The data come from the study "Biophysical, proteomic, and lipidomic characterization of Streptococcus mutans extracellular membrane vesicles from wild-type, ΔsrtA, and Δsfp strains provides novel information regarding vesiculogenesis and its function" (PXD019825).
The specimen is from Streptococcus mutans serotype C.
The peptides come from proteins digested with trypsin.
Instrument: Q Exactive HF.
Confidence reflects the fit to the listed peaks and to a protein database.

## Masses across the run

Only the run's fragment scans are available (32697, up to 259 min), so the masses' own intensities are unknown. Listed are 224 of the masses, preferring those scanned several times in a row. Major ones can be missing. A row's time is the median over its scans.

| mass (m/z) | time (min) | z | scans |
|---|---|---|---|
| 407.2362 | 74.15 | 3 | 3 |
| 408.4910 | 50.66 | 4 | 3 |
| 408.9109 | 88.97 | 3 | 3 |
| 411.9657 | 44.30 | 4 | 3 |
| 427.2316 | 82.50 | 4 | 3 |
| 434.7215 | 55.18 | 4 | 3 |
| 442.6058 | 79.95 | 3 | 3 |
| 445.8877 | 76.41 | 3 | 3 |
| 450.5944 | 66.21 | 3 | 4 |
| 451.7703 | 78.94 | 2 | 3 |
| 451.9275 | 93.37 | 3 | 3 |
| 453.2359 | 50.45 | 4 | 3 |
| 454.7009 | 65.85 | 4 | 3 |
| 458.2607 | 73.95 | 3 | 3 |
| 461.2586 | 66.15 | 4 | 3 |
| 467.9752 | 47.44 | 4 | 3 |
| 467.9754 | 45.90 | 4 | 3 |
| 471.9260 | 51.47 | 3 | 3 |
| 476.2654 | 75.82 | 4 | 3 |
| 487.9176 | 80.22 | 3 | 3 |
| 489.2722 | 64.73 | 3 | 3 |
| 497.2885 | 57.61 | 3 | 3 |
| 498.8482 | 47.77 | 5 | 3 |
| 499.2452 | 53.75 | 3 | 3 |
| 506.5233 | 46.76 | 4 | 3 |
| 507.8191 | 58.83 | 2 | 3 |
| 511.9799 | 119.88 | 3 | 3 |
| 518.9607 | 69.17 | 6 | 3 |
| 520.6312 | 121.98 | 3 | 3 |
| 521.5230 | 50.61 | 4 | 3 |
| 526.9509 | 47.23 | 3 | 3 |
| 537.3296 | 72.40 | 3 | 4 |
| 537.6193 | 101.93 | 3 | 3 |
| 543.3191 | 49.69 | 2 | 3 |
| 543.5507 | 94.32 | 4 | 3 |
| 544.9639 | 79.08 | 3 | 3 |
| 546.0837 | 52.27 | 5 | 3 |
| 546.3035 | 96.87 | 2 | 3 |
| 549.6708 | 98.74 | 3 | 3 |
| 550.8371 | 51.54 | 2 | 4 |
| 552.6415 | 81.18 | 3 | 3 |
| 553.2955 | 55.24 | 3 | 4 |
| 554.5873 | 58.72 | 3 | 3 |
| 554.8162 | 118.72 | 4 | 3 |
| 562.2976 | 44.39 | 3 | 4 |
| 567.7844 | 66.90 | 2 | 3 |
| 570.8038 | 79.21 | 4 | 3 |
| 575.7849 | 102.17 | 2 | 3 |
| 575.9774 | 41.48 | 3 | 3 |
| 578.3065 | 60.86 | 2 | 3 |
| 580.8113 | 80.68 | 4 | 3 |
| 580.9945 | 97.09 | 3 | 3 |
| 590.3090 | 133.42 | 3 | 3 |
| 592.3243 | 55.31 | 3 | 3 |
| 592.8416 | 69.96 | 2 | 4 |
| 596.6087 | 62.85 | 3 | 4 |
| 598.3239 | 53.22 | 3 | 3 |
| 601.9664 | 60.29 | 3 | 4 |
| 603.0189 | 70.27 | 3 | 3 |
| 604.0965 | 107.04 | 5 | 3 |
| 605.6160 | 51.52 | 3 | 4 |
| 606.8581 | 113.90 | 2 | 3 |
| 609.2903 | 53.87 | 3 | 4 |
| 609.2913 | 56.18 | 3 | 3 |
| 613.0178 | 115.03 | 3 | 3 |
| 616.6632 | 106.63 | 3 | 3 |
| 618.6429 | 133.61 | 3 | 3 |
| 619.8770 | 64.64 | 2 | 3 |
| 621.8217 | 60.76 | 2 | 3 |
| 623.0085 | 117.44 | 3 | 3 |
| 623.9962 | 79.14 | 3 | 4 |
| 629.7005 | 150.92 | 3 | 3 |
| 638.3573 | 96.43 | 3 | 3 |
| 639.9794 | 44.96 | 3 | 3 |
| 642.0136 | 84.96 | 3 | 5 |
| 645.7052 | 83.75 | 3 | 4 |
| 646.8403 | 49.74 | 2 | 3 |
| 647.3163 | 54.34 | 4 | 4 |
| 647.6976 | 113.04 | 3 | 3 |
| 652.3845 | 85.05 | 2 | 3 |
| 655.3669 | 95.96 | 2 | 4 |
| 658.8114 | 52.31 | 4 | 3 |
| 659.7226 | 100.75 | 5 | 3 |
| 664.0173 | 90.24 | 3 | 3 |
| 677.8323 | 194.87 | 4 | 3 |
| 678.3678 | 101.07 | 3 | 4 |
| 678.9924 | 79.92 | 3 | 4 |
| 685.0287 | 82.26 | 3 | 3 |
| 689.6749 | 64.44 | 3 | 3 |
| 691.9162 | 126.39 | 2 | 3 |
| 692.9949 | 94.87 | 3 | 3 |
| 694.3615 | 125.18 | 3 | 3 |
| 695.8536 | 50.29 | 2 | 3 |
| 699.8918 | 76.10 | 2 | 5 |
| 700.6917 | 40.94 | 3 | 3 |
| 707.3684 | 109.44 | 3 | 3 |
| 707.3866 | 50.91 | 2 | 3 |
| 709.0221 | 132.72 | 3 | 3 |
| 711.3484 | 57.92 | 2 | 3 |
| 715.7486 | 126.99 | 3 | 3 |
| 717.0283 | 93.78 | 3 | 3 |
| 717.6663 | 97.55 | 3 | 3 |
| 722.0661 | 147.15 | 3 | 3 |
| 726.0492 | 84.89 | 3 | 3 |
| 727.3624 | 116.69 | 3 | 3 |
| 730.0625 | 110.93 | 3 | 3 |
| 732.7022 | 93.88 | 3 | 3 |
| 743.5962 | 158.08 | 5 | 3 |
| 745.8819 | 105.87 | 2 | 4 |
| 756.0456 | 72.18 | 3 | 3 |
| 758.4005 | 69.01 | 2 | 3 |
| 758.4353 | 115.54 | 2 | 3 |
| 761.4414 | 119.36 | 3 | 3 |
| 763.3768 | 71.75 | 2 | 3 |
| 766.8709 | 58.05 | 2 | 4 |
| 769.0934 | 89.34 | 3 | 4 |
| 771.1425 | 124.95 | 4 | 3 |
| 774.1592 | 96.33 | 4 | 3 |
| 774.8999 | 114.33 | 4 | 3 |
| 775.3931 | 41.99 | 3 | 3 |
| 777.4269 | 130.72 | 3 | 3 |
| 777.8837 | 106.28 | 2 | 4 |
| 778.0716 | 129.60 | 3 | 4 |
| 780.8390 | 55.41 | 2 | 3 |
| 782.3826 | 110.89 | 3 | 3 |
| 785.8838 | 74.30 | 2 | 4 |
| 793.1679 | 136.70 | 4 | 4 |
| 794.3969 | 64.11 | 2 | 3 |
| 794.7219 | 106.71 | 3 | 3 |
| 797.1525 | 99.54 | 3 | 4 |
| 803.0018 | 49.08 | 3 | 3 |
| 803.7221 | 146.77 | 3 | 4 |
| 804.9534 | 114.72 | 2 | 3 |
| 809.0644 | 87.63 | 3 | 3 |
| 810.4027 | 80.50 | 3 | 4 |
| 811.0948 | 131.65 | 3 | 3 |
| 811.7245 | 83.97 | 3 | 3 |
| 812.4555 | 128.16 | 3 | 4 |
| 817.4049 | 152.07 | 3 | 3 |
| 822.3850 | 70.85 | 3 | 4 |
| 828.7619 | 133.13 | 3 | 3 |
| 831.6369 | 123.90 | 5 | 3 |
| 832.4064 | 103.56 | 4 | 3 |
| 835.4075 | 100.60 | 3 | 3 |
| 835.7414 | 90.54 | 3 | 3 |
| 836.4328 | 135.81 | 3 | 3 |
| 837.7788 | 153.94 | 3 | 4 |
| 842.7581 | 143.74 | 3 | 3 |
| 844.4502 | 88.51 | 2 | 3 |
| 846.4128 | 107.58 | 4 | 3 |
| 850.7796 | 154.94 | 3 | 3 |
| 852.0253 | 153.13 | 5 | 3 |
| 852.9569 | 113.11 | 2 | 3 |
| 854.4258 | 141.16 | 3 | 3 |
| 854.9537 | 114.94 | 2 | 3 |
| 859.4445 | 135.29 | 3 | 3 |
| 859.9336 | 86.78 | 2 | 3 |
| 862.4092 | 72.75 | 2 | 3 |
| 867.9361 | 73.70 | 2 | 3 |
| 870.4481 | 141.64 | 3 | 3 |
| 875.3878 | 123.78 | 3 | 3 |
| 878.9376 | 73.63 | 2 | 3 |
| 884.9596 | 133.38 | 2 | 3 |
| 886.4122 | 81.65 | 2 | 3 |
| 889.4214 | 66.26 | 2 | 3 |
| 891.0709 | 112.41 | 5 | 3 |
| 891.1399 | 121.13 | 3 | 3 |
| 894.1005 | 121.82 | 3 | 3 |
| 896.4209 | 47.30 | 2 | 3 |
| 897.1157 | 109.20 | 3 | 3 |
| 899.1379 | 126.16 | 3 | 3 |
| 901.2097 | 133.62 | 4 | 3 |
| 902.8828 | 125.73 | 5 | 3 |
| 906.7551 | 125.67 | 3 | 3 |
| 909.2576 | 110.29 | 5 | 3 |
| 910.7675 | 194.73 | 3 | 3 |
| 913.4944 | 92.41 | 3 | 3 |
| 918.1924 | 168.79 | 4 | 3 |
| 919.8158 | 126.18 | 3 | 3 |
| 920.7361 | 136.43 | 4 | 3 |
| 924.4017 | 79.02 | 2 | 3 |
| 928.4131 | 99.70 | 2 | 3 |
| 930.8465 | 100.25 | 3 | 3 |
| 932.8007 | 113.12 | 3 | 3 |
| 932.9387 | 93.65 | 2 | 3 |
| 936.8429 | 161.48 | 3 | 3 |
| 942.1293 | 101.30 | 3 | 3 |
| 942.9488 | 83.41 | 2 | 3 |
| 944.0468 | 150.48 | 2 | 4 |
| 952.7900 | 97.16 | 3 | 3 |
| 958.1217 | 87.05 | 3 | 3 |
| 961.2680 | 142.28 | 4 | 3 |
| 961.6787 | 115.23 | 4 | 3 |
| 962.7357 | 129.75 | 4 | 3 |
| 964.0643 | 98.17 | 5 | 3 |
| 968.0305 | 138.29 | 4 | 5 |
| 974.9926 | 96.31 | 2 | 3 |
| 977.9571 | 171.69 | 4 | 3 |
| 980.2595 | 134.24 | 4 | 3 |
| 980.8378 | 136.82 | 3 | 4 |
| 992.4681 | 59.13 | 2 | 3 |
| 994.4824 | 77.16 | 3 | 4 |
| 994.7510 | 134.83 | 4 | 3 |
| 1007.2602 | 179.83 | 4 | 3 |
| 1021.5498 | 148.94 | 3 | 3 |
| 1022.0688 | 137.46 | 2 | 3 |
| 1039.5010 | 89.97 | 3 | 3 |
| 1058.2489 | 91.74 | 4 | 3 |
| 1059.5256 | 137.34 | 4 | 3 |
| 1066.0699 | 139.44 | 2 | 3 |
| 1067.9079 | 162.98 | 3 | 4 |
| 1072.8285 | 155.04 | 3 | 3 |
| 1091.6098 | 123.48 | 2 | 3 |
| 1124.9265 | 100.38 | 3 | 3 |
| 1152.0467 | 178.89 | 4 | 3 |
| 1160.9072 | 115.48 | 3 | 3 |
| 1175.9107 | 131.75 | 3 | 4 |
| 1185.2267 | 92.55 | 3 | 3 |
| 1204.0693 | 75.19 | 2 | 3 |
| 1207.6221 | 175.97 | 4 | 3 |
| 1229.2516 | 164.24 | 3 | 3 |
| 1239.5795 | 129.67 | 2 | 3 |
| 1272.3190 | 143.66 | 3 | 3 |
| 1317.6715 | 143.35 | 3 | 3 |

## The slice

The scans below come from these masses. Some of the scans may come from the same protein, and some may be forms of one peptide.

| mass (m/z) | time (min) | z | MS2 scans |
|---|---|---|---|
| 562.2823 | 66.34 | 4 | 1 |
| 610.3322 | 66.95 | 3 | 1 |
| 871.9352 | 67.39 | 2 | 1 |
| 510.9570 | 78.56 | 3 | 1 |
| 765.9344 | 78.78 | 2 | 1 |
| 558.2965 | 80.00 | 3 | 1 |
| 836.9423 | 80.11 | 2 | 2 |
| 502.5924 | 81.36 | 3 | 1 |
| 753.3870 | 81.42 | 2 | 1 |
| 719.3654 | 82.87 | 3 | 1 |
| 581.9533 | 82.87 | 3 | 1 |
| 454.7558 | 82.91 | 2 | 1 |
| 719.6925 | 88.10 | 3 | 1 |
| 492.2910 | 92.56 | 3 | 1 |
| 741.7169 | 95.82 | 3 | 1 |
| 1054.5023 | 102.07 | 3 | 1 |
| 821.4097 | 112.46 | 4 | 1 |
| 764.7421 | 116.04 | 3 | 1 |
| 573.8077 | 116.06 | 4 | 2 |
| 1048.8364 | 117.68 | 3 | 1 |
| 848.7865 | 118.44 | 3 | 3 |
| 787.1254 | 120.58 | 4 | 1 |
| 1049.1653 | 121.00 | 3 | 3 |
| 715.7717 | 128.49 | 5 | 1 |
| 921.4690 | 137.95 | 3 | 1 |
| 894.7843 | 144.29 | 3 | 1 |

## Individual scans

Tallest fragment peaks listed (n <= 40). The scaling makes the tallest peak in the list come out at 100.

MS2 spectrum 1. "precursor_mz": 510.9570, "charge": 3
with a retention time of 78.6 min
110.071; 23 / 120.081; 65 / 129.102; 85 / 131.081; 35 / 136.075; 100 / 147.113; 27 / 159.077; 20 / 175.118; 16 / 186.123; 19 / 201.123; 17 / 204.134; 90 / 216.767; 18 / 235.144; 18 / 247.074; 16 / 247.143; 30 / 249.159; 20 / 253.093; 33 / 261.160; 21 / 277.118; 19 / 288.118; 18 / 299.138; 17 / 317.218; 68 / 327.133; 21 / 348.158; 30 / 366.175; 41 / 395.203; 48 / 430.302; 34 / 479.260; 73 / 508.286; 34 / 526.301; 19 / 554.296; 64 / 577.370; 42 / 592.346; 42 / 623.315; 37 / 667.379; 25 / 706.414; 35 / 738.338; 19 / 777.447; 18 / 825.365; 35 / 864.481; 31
Possible peptides:
  KVYYISAEFLIGK	99%
Source protein: Alpha-1,4 glucan phosphorylase (glgP, A0AAX1K2T9)
Ion assignments: 120.081 is immonium F | 129.102 is y1-H2O | 131.081 is internal SA-CO | 136.075 is immonium Y | 147.113 is y1 | 159.077 is internal SA | 186.123 is y2-H2O | 201.123 is internal IS | 204.134 is y2 | 261.160 is internal FL | 277.118 is internal EF | 288.118 is internal SAE | 299.138 is internal YY-CO | 317.218 is y3 | 327.133 is internal YY | 430.302 is y4 | 526.301 is a4 | 554.296 is b4 | 577.370 is y5 | 667.379 is b5 | 706.414 is y6 | 777.447 is y7 | 864.481 is y8
Looks chimeric with: HDILILSDDIYGR [z=3] - 175.118 is y1 | 253.093 is b2 | 366.175 is b3 | 395.203 is y3 | 479.260 is b4 | 508.286 is y4 | 592.346 is b5 | 623.315 is y5 | 738.338 is y6

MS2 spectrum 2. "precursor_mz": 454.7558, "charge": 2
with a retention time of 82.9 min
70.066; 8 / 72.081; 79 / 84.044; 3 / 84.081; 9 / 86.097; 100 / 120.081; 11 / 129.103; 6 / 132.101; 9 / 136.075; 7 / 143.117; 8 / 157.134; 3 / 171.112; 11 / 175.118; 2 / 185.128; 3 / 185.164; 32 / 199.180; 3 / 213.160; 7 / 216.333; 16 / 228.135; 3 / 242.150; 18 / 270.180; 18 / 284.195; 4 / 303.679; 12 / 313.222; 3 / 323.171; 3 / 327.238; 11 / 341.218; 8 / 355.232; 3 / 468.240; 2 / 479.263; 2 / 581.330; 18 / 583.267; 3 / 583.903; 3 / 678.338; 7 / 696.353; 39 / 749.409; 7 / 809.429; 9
Possible peptides:
  IVDSYIAK	75%
Source protein: Transcriptional regulator (A0A0H5BB73), if the peptide is right
Ion assignments: 72.081 is immonium V | 84.081 is immonium K-NH3 | 86.097 is immonium L/I | 129.103 is y1-H2O | 136.075 is immonium Y | 157.134 is internal IA-CO | 185.128 is internal IA | 185.164 is a2 | 213.160 is b2 | 313.222 is y3-H2O | 581.330 is y5 | 678.338 is y6-H2O | 696.353 is y6

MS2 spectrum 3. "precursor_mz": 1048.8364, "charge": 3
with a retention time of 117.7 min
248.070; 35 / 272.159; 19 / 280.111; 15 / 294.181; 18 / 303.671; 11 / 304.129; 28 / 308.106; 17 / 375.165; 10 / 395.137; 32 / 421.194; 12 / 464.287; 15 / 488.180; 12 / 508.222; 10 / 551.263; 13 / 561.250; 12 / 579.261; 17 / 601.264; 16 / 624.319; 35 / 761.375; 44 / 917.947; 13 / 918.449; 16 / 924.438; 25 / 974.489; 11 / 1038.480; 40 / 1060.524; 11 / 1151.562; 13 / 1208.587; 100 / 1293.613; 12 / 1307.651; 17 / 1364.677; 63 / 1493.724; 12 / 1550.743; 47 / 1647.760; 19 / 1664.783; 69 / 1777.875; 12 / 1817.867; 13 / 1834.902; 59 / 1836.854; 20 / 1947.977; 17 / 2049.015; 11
Possible peptides:
  LASC(+57.02)FIDSMATLGINGEGVGLNYHC(+57.02)GLFK	99%
Source protein: Alpha-1,4 glucan phosphorylase (glgP, A0AAX1K2T9)
Ion assignments: 248.070 is internal SC(+57.02) | 272.159 is b3 | 280.111 is internal C(+57.02)F-CO | 294.181 is y2 | 308.106 is internal C(+57.02)F | 395.137 is internal SC(+57.02)F | 464.287 is y4 | 508.222 is internal SC(+57.02)FI | 551.263 is a5 | 561.250 is b5-H2O | 579.261 is b5 | 624.319 is y5 | 761.375 is y6 | 917.947 is y17^2 | 918.449 is y17^2+i | 924.438 is y7 | 974.489 is y18^2 | 1038.480 is y8 | 1060.524 is y20^2 | 1151.562 is y9 | 1208.587 is y10 | 1307.651 is y11 | 1364.677 is y12 | 1493.724 is y13 | 1550.743 is y14 | 1647.760 is y15-NH3 | 1664.783 is y15 | 1777.875 is y16 | 1817.867 is y17-NH3 | 1834.902 is y17 | 1947.977 is y18 | 2049.015 is y19

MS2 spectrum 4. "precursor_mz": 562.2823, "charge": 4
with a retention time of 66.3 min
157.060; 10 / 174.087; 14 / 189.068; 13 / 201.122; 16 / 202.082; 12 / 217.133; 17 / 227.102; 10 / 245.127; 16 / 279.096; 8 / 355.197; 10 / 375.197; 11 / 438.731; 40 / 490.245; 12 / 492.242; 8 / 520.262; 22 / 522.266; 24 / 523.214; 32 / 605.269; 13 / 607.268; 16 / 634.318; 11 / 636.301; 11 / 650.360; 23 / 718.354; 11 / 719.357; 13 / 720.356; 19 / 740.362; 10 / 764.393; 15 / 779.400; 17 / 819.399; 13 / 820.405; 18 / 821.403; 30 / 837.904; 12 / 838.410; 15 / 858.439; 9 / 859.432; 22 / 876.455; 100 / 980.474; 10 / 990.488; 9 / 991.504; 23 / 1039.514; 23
Possible peptides:
  NSELKPFYDIYPEKFNNK	99%
Source protein: Alpha-1,4 glucan phosphorylase (glgP, A0AAX1K2T9)
Ion assignments: 174.087 is a2 | 202.082 is b2 | 217.133 is internal PF-CO | 227.102 is internal PE | 245.127 is internal PF | 279.096 is internal YD | 355.197 is internal PEK | 375.197 is y3 | 438.731 is y7^2 | 490.245 is b8^2 | 520.262 is y8^2 | 522.266 is y4 | 523.214 is internal PFYD | 634.318 is y10^2 | 636.301 is internal PFYDI | 650.360 is y5 | 779.400 is y6 | 837.904 is y13^2 | 838.410 is y13^2+i | 858.439 is y7-H2O | 859.432 is y7-NH3 | 876.455 is y7 | 1039.514 is y8

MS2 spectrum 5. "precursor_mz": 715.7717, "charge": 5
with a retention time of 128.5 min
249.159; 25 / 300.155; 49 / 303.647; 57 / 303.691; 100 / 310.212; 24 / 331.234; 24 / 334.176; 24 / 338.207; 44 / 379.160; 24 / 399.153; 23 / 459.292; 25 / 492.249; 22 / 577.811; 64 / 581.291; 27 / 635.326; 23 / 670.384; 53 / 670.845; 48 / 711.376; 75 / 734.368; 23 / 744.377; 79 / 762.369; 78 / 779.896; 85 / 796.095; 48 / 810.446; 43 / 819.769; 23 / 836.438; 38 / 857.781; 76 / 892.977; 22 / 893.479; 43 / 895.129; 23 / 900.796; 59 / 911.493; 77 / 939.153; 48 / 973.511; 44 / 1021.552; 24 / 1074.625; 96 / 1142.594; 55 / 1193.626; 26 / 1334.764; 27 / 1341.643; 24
Possible peptides:
  ELIGEGYLEDATELEKLLAFADDKTVHDQLAK	99%
Source protein: Alpha-1,4 glucan phosphorylase (glgP, A0AAX1K2T9)
Ion assignments: 300.155 is internal IGE | 331.234 is y3 | 334.176 is internal GYL | 338.207 is b3-H2O | 459.292 is y4 | 577.811 is y10^2 | 581.291 is b6-H2O | 635.326 is y11^2 | 670.845 is y12^2 | 711.376 is y6 | 734.368 is a7 | 744.377 is y13^2 | 762.369 is b7 | 779.896 is y14^2 | 810.446 is y7 | 836.438 is y15^2 | 857.781 is y23^3 | 892.977 is y16^2 | 893.479 is y8-H2O | 900.796 is y24^3 | 911.493 is y8 | 1021.552 is y18^2

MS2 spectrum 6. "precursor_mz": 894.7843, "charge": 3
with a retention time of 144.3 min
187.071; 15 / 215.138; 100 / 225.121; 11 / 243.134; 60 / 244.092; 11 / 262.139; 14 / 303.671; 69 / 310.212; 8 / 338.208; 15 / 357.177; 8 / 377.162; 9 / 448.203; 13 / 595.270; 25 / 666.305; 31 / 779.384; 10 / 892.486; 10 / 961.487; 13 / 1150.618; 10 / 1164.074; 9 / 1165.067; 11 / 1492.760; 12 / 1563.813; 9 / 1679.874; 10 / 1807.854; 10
Possible peptides:
  ELIGEGYLEDATELEKLLAFADDK	90%
Source protein: Alpha-1,4 glucan phosphorylase (glgP, A0AAX1K2T9)
Ion assignments: 187.071 is internal GE | 215.138 is a2 | 225.121 is b2-H2O | 243.134 is b2 | 244.092 is internal GEG | 262.139 is y2 | 338.208 is b3-H2O | 357.177 is internal IGEG | 377.162 is y3 | 448.203 is y4 | 595.270 is y5 | 666.305 is y6 | 779.384 is y7 | 892.486 is y8 | 1164.074 is y21^2 | 1492.760 is y13 | 1563.813 is y14

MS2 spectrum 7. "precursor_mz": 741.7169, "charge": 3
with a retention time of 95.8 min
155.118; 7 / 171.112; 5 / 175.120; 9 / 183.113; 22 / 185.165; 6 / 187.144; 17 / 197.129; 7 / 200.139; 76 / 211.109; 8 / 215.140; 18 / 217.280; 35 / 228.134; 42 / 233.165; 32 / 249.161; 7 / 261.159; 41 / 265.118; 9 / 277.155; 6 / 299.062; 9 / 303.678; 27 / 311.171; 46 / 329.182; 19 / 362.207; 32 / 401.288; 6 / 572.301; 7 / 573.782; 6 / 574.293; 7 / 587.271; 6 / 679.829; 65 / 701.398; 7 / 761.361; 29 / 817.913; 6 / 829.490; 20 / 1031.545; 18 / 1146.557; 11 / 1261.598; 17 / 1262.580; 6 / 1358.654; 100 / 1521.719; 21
Possible peptides:
  NLTLFLYPDDSDKNGELLR	99%
Source protein: Alpha-1,4 glucan phosphorylase (glgP, A0AAX1K2T9)
Ion assignments: 175.120 is y1 | 187.144 is internal LT-CO | 197.129 is internal LT-H2O | 200.139 is a2 | 211.109 is b2-NH3 | 215.140 is internal LT | 228.134 is b2 | 233.165 is internal LF-CO | 249.161 is internal LY-CO | 261.159 is internal LF | 277.155 is internal LY | 311.171 is b3-H2O | 329.182 is b3 | 362.207 is internal TLF | 401.288 is y3 | 572.301 is b5-NH3 | 573.782 is y10^2 | 679.829 is y12^2 | 701.398 is y6 | 761.361 is y13^2 | 817.913 is y14^2 | 829.490 is y7 | 1031.545 is y9 | 1146.557 is y10 | 1261.598 is y11 | 1262.580 is b11-NH3 | 1358.654 is y12 | 1521.719 is y13

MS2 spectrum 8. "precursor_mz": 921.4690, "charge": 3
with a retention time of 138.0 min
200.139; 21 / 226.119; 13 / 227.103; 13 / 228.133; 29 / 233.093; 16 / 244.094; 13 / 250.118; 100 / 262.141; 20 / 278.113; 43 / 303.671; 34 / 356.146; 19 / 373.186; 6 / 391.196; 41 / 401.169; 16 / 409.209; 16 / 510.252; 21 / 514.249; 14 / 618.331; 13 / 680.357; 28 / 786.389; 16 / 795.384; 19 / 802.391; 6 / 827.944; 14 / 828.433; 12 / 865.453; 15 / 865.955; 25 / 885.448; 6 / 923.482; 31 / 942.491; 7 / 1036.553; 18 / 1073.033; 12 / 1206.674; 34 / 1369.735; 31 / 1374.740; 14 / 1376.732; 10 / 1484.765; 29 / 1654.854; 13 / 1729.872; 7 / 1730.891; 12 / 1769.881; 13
Possible peptides:
  NYLNLFDIDGLDYGLIKDGITFDK	99%
Source protein: Alpha-1,4 glucan phosphorylase (glgP, A0AAX1K2T9)
Ion assignments: 200.139 is internal LN-CO | 228.133 is internal LN | 250.118 is a2 | 262.141 is y2 | 278.113 is b2 | 373.186 is b3-H2O | 391.196 is b3 | 401.169 is internal DIDG | 409.209 is y3 | 510.252 is y4 | 618.331 is b5 | 680.357 is y6 | 795.384 is y7 | 827.944 is y15^2 | 885.448 is y16^2 | 923.482 is y8 | 1036.553 is y9 | 1073.033 is y19^2 | 1206.674 is y11 | 1369.735 is y12 | 1484.765 is y13 | 1654.854 is y15 | 1769.881 is y16

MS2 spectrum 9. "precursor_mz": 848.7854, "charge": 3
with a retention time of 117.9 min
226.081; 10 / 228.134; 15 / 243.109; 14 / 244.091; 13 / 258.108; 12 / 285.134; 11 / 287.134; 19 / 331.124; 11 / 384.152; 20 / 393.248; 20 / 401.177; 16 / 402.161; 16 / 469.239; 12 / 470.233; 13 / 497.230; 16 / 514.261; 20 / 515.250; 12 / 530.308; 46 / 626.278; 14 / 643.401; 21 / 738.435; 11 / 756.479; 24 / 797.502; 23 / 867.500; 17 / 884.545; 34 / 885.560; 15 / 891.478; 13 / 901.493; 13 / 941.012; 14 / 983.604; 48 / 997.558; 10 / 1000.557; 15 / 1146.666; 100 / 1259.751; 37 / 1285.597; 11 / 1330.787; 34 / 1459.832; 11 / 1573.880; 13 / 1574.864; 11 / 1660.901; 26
Possible peptides:
  TGQNLEQLSNEAIYVQLLHFVK	99%
Source protein: Alpha-1,4 glucan phosphorylase (glgP, A0AAX1K2T9)
Ion assignments: 226.081 is internal NE-H2O | 228.134 is internal NL | 243.109 is internal QN | 244.091 is internal NE | 258.108 is internal EQ | 285.134 is internal HF | 287.134 is b3 | 331.124 is internal SNE | 384.152 is b4-NH3 | 393.248 is y3 | 401.177 is b4 | 402.161 is internal SNEA | 497.230 is b5-NH3 | 514.261 is b5 | 530.308 is y4 | 626.278 is b6-NH3 | 756.479 is y6 | 867.500 is y7-NH3 | 884.545 is y7 | 983.604 is y8 | 1146.666 is y9 | 1259.751 is y10 | 1285.597 is b12 | 1330.787 is y11 | 1459.832 is y12 | 1573.880 is y13 | 1660.901 is y14

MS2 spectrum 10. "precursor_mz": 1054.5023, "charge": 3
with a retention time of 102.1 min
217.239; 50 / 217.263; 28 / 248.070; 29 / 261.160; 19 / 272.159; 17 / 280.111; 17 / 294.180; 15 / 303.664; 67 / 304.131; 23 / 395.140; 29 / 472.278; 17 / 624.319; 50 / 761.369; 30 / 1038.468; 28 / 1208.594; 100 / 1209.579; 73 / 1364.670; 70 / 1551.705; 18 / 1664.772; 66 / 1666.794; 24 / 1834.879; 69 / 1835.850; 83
Possible peptides:
  LASC(+57.02)FIDSM(+15.99)ATLGINGEGVGLNYHC(+57.02)GLFK at M+1	90%
Source protein: Alpha-1,4 glucan phosphorylase (glgP, A0AAX1K2T9)
Ion assignments: 248.070 is internal SC(+57.02) | 261.160 is internal FI | 272.159 is b3 | 294.180 is y2 | 624.319 is y5 | 761.369 is y6 | 1038.468 is y8 | 1208.594 is y10 | 1364.670 is y12 | 1664.772 is y15 | 1834.879 is y17 | 1835.850 is b18-H2O

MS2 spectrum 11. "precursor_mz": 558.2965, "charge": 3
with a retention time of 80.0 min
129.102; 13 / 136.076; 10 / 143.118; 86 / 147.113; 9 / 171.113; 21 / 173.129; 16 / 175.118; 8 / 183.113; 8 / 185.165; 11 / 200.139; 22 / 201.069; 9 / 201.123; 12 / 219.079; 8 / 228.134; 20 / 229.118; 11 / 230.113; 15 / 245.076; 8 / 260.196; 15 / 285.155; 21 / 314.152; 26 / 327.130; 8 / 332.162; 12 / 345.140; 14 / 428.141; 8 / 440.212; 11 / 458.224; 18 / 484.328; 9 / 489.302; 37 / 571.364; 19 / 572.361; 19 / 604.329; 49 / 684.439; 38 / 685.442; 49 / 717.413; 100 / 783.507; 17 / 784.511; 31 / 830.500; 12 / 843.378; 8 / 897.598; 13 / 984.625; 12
Possible peptides:
  GINLDENSIIDTQIK	99%
Source protein: Alpha-1,4 glucan phosphorylase (glgP, A0AAX1K2T9)
Ion assignments: 129.102 is y1-H2O | 143.118 is a2 | 147.113 is y1 | 171.113 is b2 | 173.129 is internal SI-CO | 183.113 is internal SI-H2O | 200.139 is internal IN-CO | 201.123 is internal SI | 228.134 is internal IN | 229.118 is internal LD | 230.113 is internal TQ | 245.076 is internal DE | 260.196 is y2 | 285.155 is b3 | 327.130 is internal DTQ-H2O | 345.140 is internal DTQ | 458.224 is internal IDTQ | 489.302 is y4 | 604.329 is y5 | 717.413 is y6 | 830.500 is y7 | 843.378 is b8

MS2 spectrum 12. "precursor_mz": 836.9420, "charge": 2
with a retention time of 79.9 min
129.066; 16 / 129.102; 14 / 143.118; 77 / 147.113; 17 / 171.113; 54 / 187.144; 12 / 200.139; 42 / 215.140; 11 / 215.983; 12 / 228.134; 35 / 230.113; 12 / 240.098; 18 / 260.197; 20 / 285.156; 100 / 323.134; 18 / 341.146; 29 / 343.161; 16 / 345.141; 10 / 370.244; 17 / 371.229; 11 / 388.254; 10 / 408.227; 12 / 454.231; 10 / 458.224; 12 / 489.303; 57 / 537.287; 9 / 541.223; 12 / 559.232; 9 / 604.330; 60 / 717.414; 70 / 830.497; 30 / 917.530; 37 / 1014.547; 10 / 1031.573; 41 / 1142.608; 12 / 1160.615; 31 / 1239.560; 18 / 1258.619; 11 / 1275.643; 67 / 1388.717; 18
Same neutral mass as scan 11, in a different charge state and at about the same time. The peaks in common include that scan's b2, b3, y1, y2, y4, y5, y6 and y7.
Possible peptides:
  GINLDENSIIDTQIK	99%
Source protein: Alpha-1,4 glucan phosphorylase (glgP, A0AAX1K2T9)
Ion assignments: 129.102 is y1-H2O | 143.118 is a2 | 147.113 is y1 | 171.113 is b2 | 200.139 is internal IN-CO | 228.134 is internal IN | 230.113 is internal TQ | 260.197 is y2 | 285.156 is b3 | 343.161 is internal NLD | 345.141 is internal DTQ | 370.244 is y3-H2O | 371.229 is y3-NH3 | 388.254 is y3 | 458.224 is internal IDTQ | 489.303 is y4 | 604.330 is y5 | 717.414 is y6 | 830.497 is y7 | 917.530 is y8 | 1014.547 is y9-NH3 | 1031.573 is y9 | 1142.608 is y10-H2O | 1160.615 is y10 | 1258.619 is y11-NH3 | 1275.643 is y11 | 1388.717 is y12

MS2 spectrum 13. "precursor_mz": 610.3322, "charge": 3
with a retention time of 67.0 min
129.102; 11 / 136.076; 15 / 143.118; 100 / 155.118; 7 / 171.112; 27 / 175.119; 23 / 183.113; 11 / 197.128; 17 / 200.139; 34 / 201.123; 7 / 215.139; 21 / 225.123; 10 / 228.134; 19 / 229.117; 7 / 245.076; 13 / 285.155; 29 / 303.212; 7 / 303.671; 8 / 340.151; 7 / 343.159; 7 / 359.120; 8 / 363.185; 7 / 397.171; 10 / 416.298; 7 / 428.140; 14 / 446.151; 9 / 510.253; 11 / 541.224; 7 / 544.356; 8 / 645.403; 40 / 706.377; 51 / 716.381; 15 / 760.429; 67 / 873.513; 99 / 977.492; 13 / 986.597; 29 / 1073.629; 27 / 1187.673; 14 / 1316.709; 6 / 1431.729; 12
Against scan 12, the neutral mass is about 156.11 Da heavier. The peaks in common include scan 12's b2 and b3. Moved by the same mass: that scan's y1 to 303.212 (y2 here), y2 to 416.298 (y3 here), y3 to 544.356 (y4 here), y4 to 645.403 (y5 here), y5 to 760.429 (y6 here).
Possible peptides:
  GINLDENSIIDTQIKR	99%
Source protein: Alpha-1,4 glucan phosphorylase (glgP, A0AAX1K2T9)
Ion assignments: 143.118 is a2 | 171.112 is b2 | 175.119 is y1 | 183.113 is internal SI-H2O | 200.139 is y3-NH3^2 | 201.123 is internal SI | 228.134 is internal IN | 229.117 is internal LD | 245.076 is internal DE | 285.155 is b3 | 303.212 is y2 | 343.159 is internal NLD | 359.120 is internal DEN | 416.298 is y3 | 446.151 is internal DENS | 544.356 is y4 | 645.403 is y5 | 716.381 is y12^2 | 760.429 is y6 | 873.513 is y7 | 986.597 is y8 | 1073.629 is y9 | 1187.673 is y10 | 1316.709 is y11 | 1431.729 is y12

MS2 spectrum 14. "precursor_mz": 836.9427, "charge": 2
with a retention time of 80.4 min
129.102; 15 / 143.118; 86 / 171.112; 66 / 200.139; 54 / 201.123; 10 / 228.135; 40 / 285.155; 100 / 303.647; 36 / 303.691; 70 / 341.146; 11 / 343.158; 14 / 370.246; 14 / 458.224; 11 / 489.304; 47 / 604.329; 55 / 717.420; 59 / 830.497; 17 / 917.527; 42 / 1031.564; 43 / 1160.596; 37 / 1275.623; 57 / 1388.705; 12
The same precursor as scan 12. Shared peaks include that scan's y5, y6, y7, y8, y9, y10, y11 and y12.
Possible peptides:
  GINLDENSIIDTQIK	99%
Source protein: Alpha-1,4 glucan phosphorylase (glgP, A0AAX1K2T9)
Ion assignments: 129.102 is y1-H2O | 143.118 is a2 | 171.112 is b2 | 200.139 is internal IN-CO | 201.123 is internal SI | 228.135 is internal IN | 285.155 is b3 | 343.158 is internal NLD | 370.246 is y3-H2O | 458.224 is internal IDTQ | 489.304 is y4 | 604.329 is y5 | 717.420 is y6 | 830.497 is y7 | 917.527 is y8 | 1031.564 is y9 | 1160.596 is y10 | 1275.623 is y11 | 1388.705 is y12

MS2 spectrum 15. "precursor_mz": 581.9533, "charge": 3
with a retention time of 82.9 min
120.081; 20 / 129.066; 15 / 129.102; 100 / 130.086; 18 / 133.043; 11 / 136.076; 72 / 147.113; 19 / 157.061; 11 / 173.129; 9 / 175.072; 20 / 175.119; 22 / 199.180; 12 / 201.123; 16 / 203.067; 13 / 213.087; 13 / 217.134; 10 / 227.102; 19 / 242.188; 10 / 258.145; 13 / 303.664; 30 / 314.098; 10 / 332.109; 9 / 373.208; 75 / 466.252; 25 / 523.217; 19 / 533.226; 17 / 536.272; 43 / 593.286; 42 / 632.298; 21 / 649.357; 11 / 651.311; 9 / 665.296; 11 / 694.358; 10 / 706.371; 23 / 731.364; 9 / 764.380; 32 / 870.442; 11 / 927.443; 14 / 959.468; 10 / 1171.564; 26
Possible peptides:
  N(+0.98)SELKPFYDIYPEK	98%
Source protein: Alpha-1,4 glucan phosphorylase (glgP, A0AAX1K2T9)
Ion assignments: 120.081 is immonium F | 129.102 is y1-H2O | 130.086 is y1-NH3 | 136.076 is immonium Y | 147.113 is y1 | 175.072 is a2 | 203.067 is b2 | 227.102 is internal PE | 242.188 is internal LK | 258.145 is y2-H2O | 314.098 is b3-H2O | 332.109 is b3 | 373.208 is y3 | 523.217 is internal PFYD | 536.272 is y4 | 649.357 is y5 | 764.380 is y6 | 927.443 is y7 | 1171.564 is y9

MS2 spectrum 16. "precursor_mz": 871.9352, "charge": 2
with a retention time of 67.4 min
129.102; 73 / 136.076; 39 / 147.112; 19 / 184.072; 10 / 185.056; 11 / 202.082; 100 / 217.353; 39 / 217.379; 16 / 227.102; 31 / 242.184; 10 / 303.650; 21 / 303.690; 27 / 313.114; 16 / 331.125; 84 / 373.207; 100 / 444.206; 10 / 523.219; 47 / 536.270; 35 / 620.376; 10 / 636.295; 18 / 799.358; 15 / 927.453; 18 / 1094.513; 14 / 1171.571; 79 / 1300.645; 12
Relative to scan 15, this peptide measures about 0.98 Da lighter. The peaks in common include scan 15's y1, y3, y4, y7 and y9. Shifted by that mass: scan 15's b2 to 202.082, b3 to 331.125.
Possible peptides:
  NSELKPFYDIYPEK	99%
Source protein: Alpha-1,4 glucan phosphorylase (glgP, A0AAX1K2T9)
Ion assignments: 129.102 is y1-H2O | 136.076 is immonium Y | 147.112 is y1 | 184.072 is b2-H2O | 185.056 is b2-NH3 | 202.082 is b2 | 227.102 is internal PE | 242.184 is internal LK | 313.114 is b3-H2O | 331.125 is b3 | 373.207 is y3 | 444.206 is b4 | 523.219 is internal PFYD | 536.270 is y4 | 927.453 is y7 | 1094.513 is b9 | 1171.571 is y9

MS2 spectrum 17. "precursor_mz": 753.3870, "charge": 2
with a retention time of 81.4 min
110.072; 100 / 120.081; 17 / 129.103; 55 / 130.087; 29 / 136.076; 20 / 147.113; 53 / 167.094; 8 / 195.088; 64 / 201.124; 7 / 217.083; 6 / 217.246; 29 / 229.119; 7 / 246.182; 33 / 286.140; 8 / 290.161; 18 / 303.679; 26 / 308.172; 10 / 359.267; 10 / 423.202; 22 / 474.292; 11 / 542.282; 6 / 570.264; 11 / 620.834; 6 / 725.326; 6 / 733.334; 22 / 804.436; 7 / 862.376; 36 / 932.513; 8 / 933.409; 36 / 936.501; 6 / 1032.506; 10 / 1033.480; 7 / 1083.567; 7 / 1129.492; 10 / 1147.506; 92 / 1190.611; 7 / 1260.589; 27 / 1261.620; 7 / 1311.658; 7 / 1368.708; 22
Possible peptides:
  HGLDFYEAVDIVK	99%
Source protein: Alpha-1,4 glucan phosphorylase (glgP, A0AAX1K2T9)
Ion assignments: 110.072 is immonium H | 120.081 is immonium F | 129.103 is y1-H2O | 130.087 is y1-NH3 | 136.076 is immonium Y | 147.113 is y1 | 167.094 is a2 | 195.088 is b2 | 201.124 is internal LD-CO | 229.119 is internal LD | 246.182 is y2 | 286.140 is internal GLD | 290.161 is b3-H2O | 308.172 is b3 | 359.267 is y3 | 423.202 is b4 | 474.292 is y4 | 542.282 is y9^2 | 570.264 is b5 | 733.334 is b6 | 862.376 is b7 | 933.409 is b8 | 936.501 is y8 | 1083.567 is y9 | 1129.492 is b10-H2O | 1147.506 is b10 | 1260.589 is b11 | 1368.708 is y12

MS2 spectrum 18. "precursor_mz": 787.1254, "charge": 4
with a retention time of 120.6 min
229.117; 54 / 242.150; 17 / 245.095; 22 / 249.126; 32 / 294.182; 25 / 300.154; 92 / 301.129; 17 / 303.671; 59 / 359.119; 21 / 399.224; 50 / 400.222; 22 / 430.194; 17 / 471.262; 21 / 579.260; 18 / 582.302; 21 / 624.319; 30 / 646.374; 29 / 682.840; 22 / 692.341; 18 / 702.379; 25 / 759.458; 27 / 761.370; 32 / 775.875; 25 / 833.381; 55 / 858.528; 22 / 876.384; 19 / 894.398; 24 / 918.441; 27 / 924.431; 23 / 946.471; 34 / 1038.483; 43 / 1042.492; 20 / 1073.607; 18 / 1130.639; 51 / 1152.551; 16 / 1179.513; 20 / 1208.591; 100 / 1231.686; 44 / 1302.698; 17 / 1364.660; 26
Against scan 3, the neutral mass is about 0.99 Da heavier. The peaks in common include that scan's b5, y2, y5, y6, y7, y8, y10 and y12. Moved by the same mass, divided by the ion's charge: that scan's y17^2 to 918.441.
Possible peptides:
  LASC(+57.02)FIDSMATLGIN(+0.98)GEGVGLNYHC(+57.02)GLFK	90%
Source protein: Alpha-1,4 glucan phosphorylase (glgP, A0AAX1K2T9)
Ion assignments: 229.117 is internal ID | 294.182 is y2 | 301.129 is internal YH | 359.119 is internal N(+0.98)GEG | 399.224 is internal LGIN(+0.98) | 579.260 is b5 | 624.319 is y5 | 682.840 is y12^2 | 692.341 is b6 | 761.370 is y6 | 775.875 is y14^2 | 833.381 is y15^2 | 876.384 is b8-H2O | 894.398 is b8 | 918.441 is y17^2 | 924.431 is y7 | 1038.483 is y8 | 1179.513 is b11-H2O | 1208.591 is y10 | 1364.660 is y12

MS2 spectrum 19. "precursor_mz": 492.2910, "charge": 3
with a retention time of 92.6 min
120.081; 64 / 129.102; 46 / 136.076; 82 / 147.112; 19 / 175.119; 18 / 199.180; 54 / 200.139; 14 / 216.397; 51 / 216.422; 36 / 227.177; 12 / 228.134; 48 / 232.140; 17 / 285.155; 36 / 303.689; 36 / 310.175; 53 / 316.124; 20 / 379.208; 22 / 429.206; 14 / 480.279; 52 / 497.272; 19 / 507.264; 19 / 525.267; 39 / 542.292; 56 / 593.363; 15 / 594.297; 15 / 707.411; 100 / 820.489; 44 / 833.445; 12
Possible peptides:
  LLSNNLINLGLYK	99%
Source protein: Alpha-1,4 glucan phosphorylase (glgP, A0AAX1K2T9)
Ion assignments: 129.102 is y1-H2O | 136.076 is immonium Y | 147.112 is y1 | 199.180 is a2 | 200.139 is internal NL-CO | 227.177 is b2 | 228.134 is internal NL | 285.155 is internal NLG | 310.175 is y2 | 316.124 is internal SNN | 429.206 is internal LSNN | 480.279 is y4 | 525.267 is b5-NH3 | 542.292 is b5 | 593.363 is y5 | 707.411 is y6 | 820.489 is y7

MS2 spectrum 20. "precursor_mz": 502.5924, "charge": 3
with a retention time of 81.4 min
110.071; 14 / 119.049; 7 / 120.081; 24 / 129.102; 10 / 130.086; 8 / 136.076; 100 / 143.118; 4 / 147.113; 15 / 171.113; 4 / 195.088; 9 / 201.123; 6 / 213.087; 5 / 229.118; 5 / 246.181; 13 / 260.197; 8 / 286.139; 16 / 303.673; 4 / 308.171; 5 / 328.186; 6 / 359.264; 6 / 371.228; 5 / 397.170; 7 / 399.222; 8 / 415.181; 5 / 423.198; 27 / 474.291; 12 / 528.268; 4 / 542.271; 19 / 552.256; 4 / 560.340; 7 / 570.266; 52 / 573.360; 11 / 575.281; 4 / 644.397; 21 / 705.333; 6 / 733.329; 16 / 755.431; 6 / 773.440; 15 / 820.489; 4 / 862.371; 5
Same neutral mass as scan 17, at another charge and at about the same time. The peaks in common include scan 17's b4, b5, b6, b7, y1, y2, y3 and y4.
Possible peptides:
  HGLDFYEAVDIVK	99%
Source protein: Alpha-1,4 glucan phosphorylase (glgP, A0AAX1K2T9)
Ion assignments: 110.071 is immonium H | 120.081 is immonium F | 129.102 is y1-H2O | 130.086 is y1-NH3 | 136.076 is immonium Y | 143.118 is internal GL-CO | 147.113 is y1 | 171.113 is internal GL | 195.088 is b2 | 201.123 is internal LD-CO | 229.118 is internal LD | 246.181 is y2 | 286.139 is internal GLD | 308.171 is b3 | 328.186 is internal VDI | 359.264 is y3 | 399.222 is internal AVDI | 415.181 is internal EAVD | 423.198 is b4 | 474.291 is y4 | 542.271 is a5 | 552.256 is b5-H2O | 570.266 is b5 | 573.360 is y5 | 644.397 is y6 | 705.333 is a6 | 733.329 is b6 | 755.431 is y7-H2O | 773.440 is y7 | 862.371 is b7

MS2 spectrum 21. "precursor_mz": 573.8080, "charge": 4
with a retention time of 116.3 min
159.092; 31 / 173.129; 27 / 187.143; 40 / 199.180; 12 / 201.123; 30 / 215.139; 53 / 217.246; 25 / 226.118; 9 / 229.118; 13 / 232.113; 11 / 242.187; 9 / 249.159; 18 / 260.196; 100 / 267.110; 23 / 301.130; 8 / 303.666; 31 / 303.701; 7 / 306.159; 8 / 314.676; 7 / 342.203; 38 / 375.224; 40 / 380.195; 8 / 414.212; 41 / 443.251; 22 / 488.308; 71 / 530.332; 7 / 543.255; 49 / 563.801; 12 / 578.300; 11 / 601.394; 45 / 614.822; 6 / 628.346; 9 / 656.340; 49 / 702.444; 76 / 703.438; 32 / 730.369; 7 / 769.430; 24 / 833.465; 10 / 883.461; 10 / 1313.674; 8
Possible peptides:
  LYHELINKDWFMTLIDLK	99%
Source protein: Alpha-1,4 glucan phosphorylase (glgP, A0AAX1K2T9)
Ion assignments: 159.092 is immonium W | 187.143 is internal TL-CO | 201.123 is internal ID-CO | 215.139 is internal TL | 229.118 is internal ID | 242.187 is y2-H2O | 249.159 is a2 | 260.196 is y2 | 267.110 is internal HE | 301.130 is internal YH | 342.203 is internal LID | 375.224 is y3 | 380.195 is internal HEL | 414.212 is b3 | 443.251 is internal TLID | 488.308 is y4 | 543.255 is b4 | 563.801 is b9^2 | 601.394 is y5 | 628.346 is a5 | 656.340 is b5 | 702.444 is y6 | 730.369 is b11^2 | 769.430 is b6 | 833.465 is y7 | 883.461 is b7

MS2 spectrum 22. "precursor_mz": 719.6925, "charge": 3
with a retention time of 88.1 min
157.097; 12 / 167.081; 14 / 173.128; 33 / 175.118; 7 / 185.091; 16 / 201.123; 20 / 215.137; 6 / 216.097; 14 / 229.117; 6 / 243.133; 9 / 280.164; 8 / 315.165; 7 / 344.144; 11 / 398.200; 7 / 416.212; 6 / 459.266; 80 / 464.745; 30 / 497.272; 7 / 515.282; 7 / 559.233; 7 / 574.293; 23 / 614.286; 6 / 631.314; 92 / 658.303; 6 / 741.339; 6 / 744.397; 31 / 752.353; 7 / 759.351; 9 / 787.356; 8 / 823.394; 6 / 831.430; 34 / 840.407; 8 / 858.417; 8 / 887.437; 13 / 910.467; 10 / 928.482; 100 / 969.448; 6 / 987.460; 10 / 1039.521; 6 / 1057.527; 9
Possible peptides:
  SISQVEDVELEPSLGN(+0.98)GGLGR	99%
Source protein: Alpha-1,4 glucan phosphorylase (glgP, A0AAX1K2T9)
Ion assignments: 157.097 is internal PS-CO | 167.081 is internal PS-H2O | 173.128 is a2 | 175.118 is y1 | 185.091 is internal PS | 201.123 is b2 | 215.137 is internal EL-CO | 216.097 is internal SQ | 229.117 is internal VE | 243.133 is internal EL | 315.165 is internal SQV | 344.144 is internal VED | 398.200 is b4-H2O | 416.212 is b4 | 459.266 is y5 | 464.745 is y10^2 | 497.272 is b5-H2O | 515.282 is b5 | 574.293 is y6 | 614.286 is y7-NH3 | 631.314 is y7 | 741.339 is b7-H2O | 744.397 is y8 | 759.351 is b7 | 831.430 is y9 | 840.407 is b8-H2O | 858.417 is b8 | 910.467 is y10-H2O | 928.482 is y10 | 969.448 is b9-H2O | 987.460 is b9 | 1039.521 is y11-H2O | 1057.527 is y11

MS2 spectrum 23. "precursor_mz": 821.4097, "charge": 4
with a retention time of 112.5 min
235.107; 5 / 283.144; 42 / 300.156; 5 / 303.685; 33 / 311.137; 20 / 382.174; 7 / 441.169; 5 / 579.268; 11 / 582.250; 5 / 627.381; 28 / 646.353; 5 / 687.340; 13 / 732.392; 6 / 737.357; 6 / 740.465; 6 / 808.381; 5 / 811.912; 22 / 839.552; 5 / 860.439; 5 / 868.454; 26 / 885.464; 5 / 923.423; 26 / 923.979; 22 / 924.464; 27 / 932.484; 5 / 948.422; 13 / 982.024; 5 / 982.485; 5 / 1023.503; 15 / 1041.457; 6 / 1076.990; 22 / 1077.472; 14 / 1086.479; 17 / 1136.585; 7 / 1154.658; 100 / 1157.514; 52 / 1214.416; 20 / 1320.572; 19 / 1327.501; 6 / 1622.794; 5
Possible peptides:
  GSNLHDLADYAYVQIN(+0.98)DTHPSMVIPELIR	85%
Source protein: Alpha-1,4 glucan phosphorylase (glgP, A0AAX1K2T9)
Ion assignments: 235.107 is internal YA | 300.156 is internal DLA | 579.268 is b11^2 | 627.381 is y5 | 646.353 is y11^2 | 737.357 is b7 | 740.465 is y6 | 808.381 is b8 | 811.912 is y14^2 | 868.454 is y15^2 | 923.423 is b9 | 923.979 is y16-NH3^2 | 932.484 is y16^2 | 982.024 is y17^2 | 1086.479 is b10 | 1154.658 is y10 | 1157.514 is b11 | 1320.572 is b12 | 1622.794 is y14

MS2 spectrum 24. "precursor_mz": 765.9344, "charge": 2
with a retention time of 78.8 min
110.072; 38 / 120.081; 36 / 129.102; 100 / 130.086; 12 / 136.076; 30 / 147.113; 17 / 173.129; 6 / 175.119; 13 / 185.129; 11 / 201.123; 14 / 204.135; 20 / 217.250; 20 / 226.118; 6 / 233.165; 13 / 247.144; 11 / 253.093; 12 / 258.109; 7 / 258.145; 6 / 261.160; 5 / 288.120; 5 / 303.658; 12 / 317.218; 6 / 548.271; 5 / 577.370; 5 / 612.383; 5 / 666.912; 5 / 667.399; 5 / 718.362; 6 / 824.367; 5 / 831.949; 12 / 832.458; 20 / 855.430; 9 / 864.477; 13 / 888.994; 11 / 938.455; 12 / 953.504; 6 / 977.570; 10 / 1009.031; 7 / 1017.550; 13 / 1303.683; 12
Same neutral mass as scan 1, in a different charge state and at about the same time. Shared peaks include that scan's y1, y2, y3, y5 and y8.
Possible peptides:
  KVYYISAEFLIGK	99%
Source protein: Alpha-1,4 glucan phosphorylase (glgP, A0AAX1K2T9)
Ion assignments: 120.081 is immonium F | 129.102 is y1-H2O | 130.086 is y1-NH3 | 136.076 is immonium Y | 147.113 is y1 | 204.135 is y2 | 288.120 is internal SAE | 317.218 is y3 | 577.370 is y5 | 864.477 is y8 | 977.570 is y9 | 1303.683 is y11

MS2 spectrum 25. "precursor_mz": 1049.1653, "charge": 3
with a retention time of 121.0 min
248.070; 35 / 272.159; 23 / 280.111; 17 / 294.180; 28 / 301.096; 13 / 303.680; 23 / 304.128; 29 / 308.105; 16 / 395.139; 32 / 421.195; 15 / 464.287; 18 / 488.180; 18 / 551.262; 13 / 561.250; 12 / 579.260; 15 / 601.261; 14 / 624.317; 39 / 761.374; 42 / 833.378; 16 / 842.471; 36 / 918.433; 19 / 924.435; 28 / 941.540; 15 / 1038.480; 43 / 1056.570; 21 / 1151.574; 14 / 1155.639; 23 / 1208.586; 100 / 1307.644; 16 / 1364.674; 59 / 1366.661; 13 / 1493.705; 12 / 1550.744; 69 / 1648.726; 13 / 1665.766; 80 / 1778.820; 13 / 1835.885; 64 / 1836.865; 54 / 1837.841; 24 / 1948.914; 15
The same neutral mass as scan 18, at another charge and at about the same time. Recurring here: that scan's y5, y6, y7, y8, y10, y12, y15^2 and y17^2.
Possible peptides:
  LASC(+57.02)FIDSMATLGIN(+0.98)GEGVGLNYHC(+57.02)GLFK	98%
Source protein: Alpha-1,4 glucan phosphorylase (glgP, A0AAX1K2T9)
Ion assignments: 248.070 is internal SC(+57.02) | 272.159 is b3 | 280.111 is internal C(+57.02)F-CO | 294.180 is y2 | 308.105 is internal C(+57.02)F | 395.139 is internal SC(+57.02)F | 464.287 is y4 | 551.262 is a5 | 561.250 is b5-H2O | 579.260 is b5 | 624.317 is y5 | 761.374 is y6 | 833.378 is y15^2 | 918.433 is y17^2 | 924.435 is y7 | 1038.480 is y8 | 1151.574 is y9 | 1208.586 is y10 | 1307.644 is y11 | 1364.674 is y12 | 1493.705 is y13 | 1550.744 is y14 | 1648.726 is y15-NH3 | 1665.766 is y15 | 1778.820 is y16 | 1835.885 is y17

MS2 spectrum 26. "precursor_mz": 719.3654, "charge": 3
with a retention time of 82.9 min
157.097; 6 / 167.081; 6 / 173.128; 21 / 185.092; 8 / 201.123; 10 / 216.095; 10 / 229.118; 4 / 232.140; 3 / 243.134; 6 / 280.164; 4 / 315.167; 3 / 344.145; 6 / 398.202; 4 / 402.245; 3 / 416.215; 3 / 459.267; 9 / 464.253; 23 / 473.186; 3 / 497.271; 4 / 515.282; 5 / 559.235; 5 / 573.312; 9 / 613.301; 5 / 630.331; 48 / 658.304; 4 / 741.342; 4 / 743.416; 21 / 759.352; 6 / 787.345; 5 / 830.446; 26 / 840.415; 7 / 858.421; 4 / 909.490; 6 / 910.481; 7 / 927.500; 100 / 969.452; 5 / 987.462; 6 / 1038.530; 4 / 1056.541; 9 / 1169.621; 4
Relative to scan 22, this peptide measures about 0.98 Da lighter. Recurring here: scan 22's b2, b4, b5, b7, b8, b9 and y5. Shifted by that mass: scan 22's y6 to 573.312, y7 to 630.331, y8 to 743.416, y9 to 830.446, y10 to 927.500.
Possible peptides:
  SISQVEDVELEPSLGNGGLGR	99%
Source protein: Alpha-1,4 glucan phosphorylase (glgP, A0AAX1K2T9)
Ion assignments: 157.097 is internal PS-CO | 167.081 is internal PS-H2O | 173.128 is a2 | 185.092 is internal PS | 201.123 is b2 | 216.095 is internal SQ | 229.118 is internal VE | 232.140 is y2 | 243.134 is internal EL | 315.167 is internal SQV | 344.145 is internal VED | 398.202 is b4-H2O | 402.245 is y4 | 416.215 is b4 | 459.267 is y5 | 464.253 is y10^2 | 473.186 is internal EDVE | 497.271 is b5-H2O | 515.282 is b5 | 573.312 is y6 | 613.301 is y7-NH3 | 630.331 is y7 | 741.342 is b7-H2O | 743.416 is y8 | 759.352 is b7 | 830.446 is y9 | 840.415 is b8-H2O | 858.421 is b8 | 909.490 is y10-H2O | 910.481 is y10-NH3 | 927.500 is y10 | 969.452 is b9-H2O | 987.462 is b9 | 1038.530 is y11-H2O | 1056.541 is y11 | 1169.621 is y12

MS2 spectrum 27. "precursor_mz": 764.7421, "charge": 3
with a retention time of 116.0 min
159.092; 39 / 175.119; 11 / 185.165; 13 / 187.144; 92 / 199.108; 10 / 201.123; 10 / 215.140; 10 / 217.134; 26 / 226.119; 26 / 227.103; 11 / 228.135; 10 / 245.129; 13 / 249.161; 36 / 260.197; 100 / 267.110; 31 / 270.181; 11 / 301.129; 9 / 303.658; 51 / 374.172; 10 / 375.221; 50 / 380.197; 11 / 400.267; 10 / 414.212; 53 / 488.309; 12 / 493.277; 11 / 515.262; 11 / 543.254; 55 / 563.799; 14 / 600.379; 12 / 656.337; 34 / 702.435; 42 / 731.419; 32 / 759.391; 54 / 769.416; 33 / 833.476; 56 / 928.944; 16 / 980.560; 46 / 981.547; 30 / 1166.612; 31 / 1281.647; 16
Same neutral mass as scan 21, in a different charge state and at about the same time. Shared peaks include scan 21's b5, b6, b9^2, y2, y3, y4, y6 and y7.
Possible peptides:
  LYHELINKDWFMTLIDLK	99%
Source protein: Alpha-1,4 glucan phosphorylase (glgP, A0AAX1K2T9)
Ion assignments: 159.092 is immonium W | 187.144 is internal TL-CO | 215.140 is internal TL | 228.135 is internal IN | 249.161 is a2 | 260.197 is y2 | 267.110 is internal HE | 301.129 is internal YH | 375.221 is y3 | 414.212 is b3 | 488.309 is y4 | 493.277 is internal HELI | 515.262 is a4 | 543.254 is b4 | 563.799 is b9^2 | 656.337 is b5 | 702.435 is y6 | 769.416 is b6 | 833.476 is y7 | 980.560 is y8 | 1166.612 is y9 | 1281.647 is y10

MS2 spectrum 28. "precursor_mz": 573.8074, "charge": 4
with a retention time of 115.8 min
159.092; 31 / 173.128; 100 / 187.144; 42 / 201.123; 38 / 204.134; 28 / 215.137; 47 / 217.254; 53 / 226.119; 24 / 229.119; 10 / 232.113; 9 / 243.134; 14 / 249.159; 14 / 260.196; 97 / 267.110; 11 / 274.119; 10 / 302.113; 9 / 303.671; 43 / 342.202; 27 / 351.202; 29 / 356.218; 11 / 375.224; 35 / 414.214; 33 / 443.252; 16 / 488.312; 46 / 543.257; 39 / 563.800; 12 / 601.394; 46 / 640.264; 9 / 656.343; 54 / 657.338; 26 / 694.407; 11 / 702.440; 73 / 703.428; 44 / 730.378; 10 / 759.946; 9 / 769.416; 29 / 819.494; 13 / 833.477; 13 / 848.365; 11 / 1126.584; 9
Same precursor as scan 21. Shared peaks include that scan's b9^2, b11^2, y2, y3, y4, y5, y6 and y7.
Possible peptides:
  LYHELINKDWFMTLIDLK	99%
Source protein: Alpha-1,4 glucan phosphorylase (glgP, A0AAX1K2T9)
Ion assignments: 159.092 is immonium W | 187.144 is internal TL-CO | 201.123 is internal ID-CO | 215.137 is internal TL | 229.119 is internal ID | 243.134 is internal EL | 249.159 is a2 | 260.196 is y2 | 267.110 is internal HE | 274.119 is internal DW-CO | 302.113 is internal DW | 342.202 is internal LID | 356.218 is internal ELI | 375.224 is y3 | 414.214 is b3 | 443.252 is internal TLID | 488.312 is y4 | 543.257 is b4 | 563.800 is b9^2 | 601.394 is y5 | 656.343 is b5 | 702.440 is y6 | 730.378 is b11^2 | 769.416 is b6 | 833.477 is y7 | 1126.584 is b9

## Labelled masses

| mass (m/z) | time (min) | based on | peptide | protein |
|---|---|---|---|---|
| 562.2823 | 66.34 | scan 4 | NSELKPFYDIYPEKFNNK | glgP |
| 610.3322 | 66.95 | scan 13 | GINLDENSIIDTQIKR | glgP |
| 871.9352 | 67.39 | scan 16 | NSELKPFYDIYPEK | glgP |
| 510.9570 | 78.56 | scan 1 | KVYYISAEFLIGK | glgP |
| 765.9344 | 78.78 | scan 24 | KVYYISAEFLIGK | glgP |
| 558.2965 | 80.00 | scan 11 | GINLDENSIIDTQIK | glgP |
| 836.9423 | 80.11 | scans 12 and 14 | GINLDENSIIDTQIK | glgP |
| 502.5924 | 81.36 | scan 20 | HGLDFYEAVDIVK | glgP |
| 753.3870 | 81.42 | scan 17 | HGLDFYEAVDIVK | glgP |
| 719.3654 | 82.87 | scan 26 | SISQVEDVELEPSLGNGGLGR | glgP |
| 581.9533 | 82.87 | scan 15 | N(+0.98)SELKPFYDIYPEK | glgP |
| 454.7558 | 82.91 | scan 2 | IVDSYIAK (uncertain) | Transcriptional regulator (A0A0H5BB73), if the peptide is right |
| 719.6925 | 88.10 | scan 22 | SISQVEDVELEPSLGN(+0.98)GGLGR | glgP |
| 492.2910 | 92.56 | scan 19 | LLSNNLINLGLYK | glgP |
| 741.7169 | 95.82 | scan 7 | NLTLFLYPDDSDKNGELLR | glgP |
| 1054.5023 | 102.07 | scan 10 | LASC(+57.02)FIDSM(+15.99)ATLGINGEGVGLNYHC(+57.02)GLFK at M+1 | glgP |
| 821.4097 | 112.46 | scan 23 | GSNLHDLADYAYVQIN(+0.98)DTHPSMVIPELIR | glgP |
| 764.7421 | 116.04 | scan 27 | LYHELINKDWFMTLIDLK | glgP |
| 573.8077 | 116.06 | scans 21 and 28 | LYHELINKDWFMTLIDLK | glgP |
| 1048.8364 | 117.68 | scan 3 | LASC(+57.02)FIDSMATLGINGEGVGLNYHC(+57.02)GLFK | glgP |
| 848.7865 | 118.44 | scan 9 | TGQNLEQLSNEAIYVQLLHFVK | glgP |
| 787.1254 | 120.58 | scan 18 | LASC(+57.02)FIDSMATLGIN(+0.98)GEGVGLNYHC(+57.02)GLFK | glgP |
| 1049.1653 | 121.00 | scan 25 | LASC(+57.02)FIDSMATLGIN(+0.98)GEGVGLNYHC(+57.02)GLFK | glgP |
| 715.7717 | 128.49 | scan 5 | ELIGEGYLEDATELEKLLAFADDKTVHDQLAK | glgP |
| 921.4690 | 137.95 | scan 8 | NYLNLFDIDGLDYGLIKDGITFDK | glgP |
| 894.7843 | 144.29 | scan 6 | ELIGEGYLEDATELEKLLAFADDK | glgP |

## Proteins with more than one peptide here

- Scans 1, 3, 4, 5, 6, 7, 8, 9, 10, 11, 12, 13, 14, 15, 16, 17, 18, 19, 20, 21, 22, 23, 24, 25, 26, 27 and 28: 16 peptides of Alpha-1,4 glucan phosphorylase (glgP, A0AAX1K2T9). These scans cover residues 16-37, 51-76, 88-137, 193-216, 222-240, 263-291, 297-309, 394-411, 434-465, 483-498 and 691-708 of its 758 residues.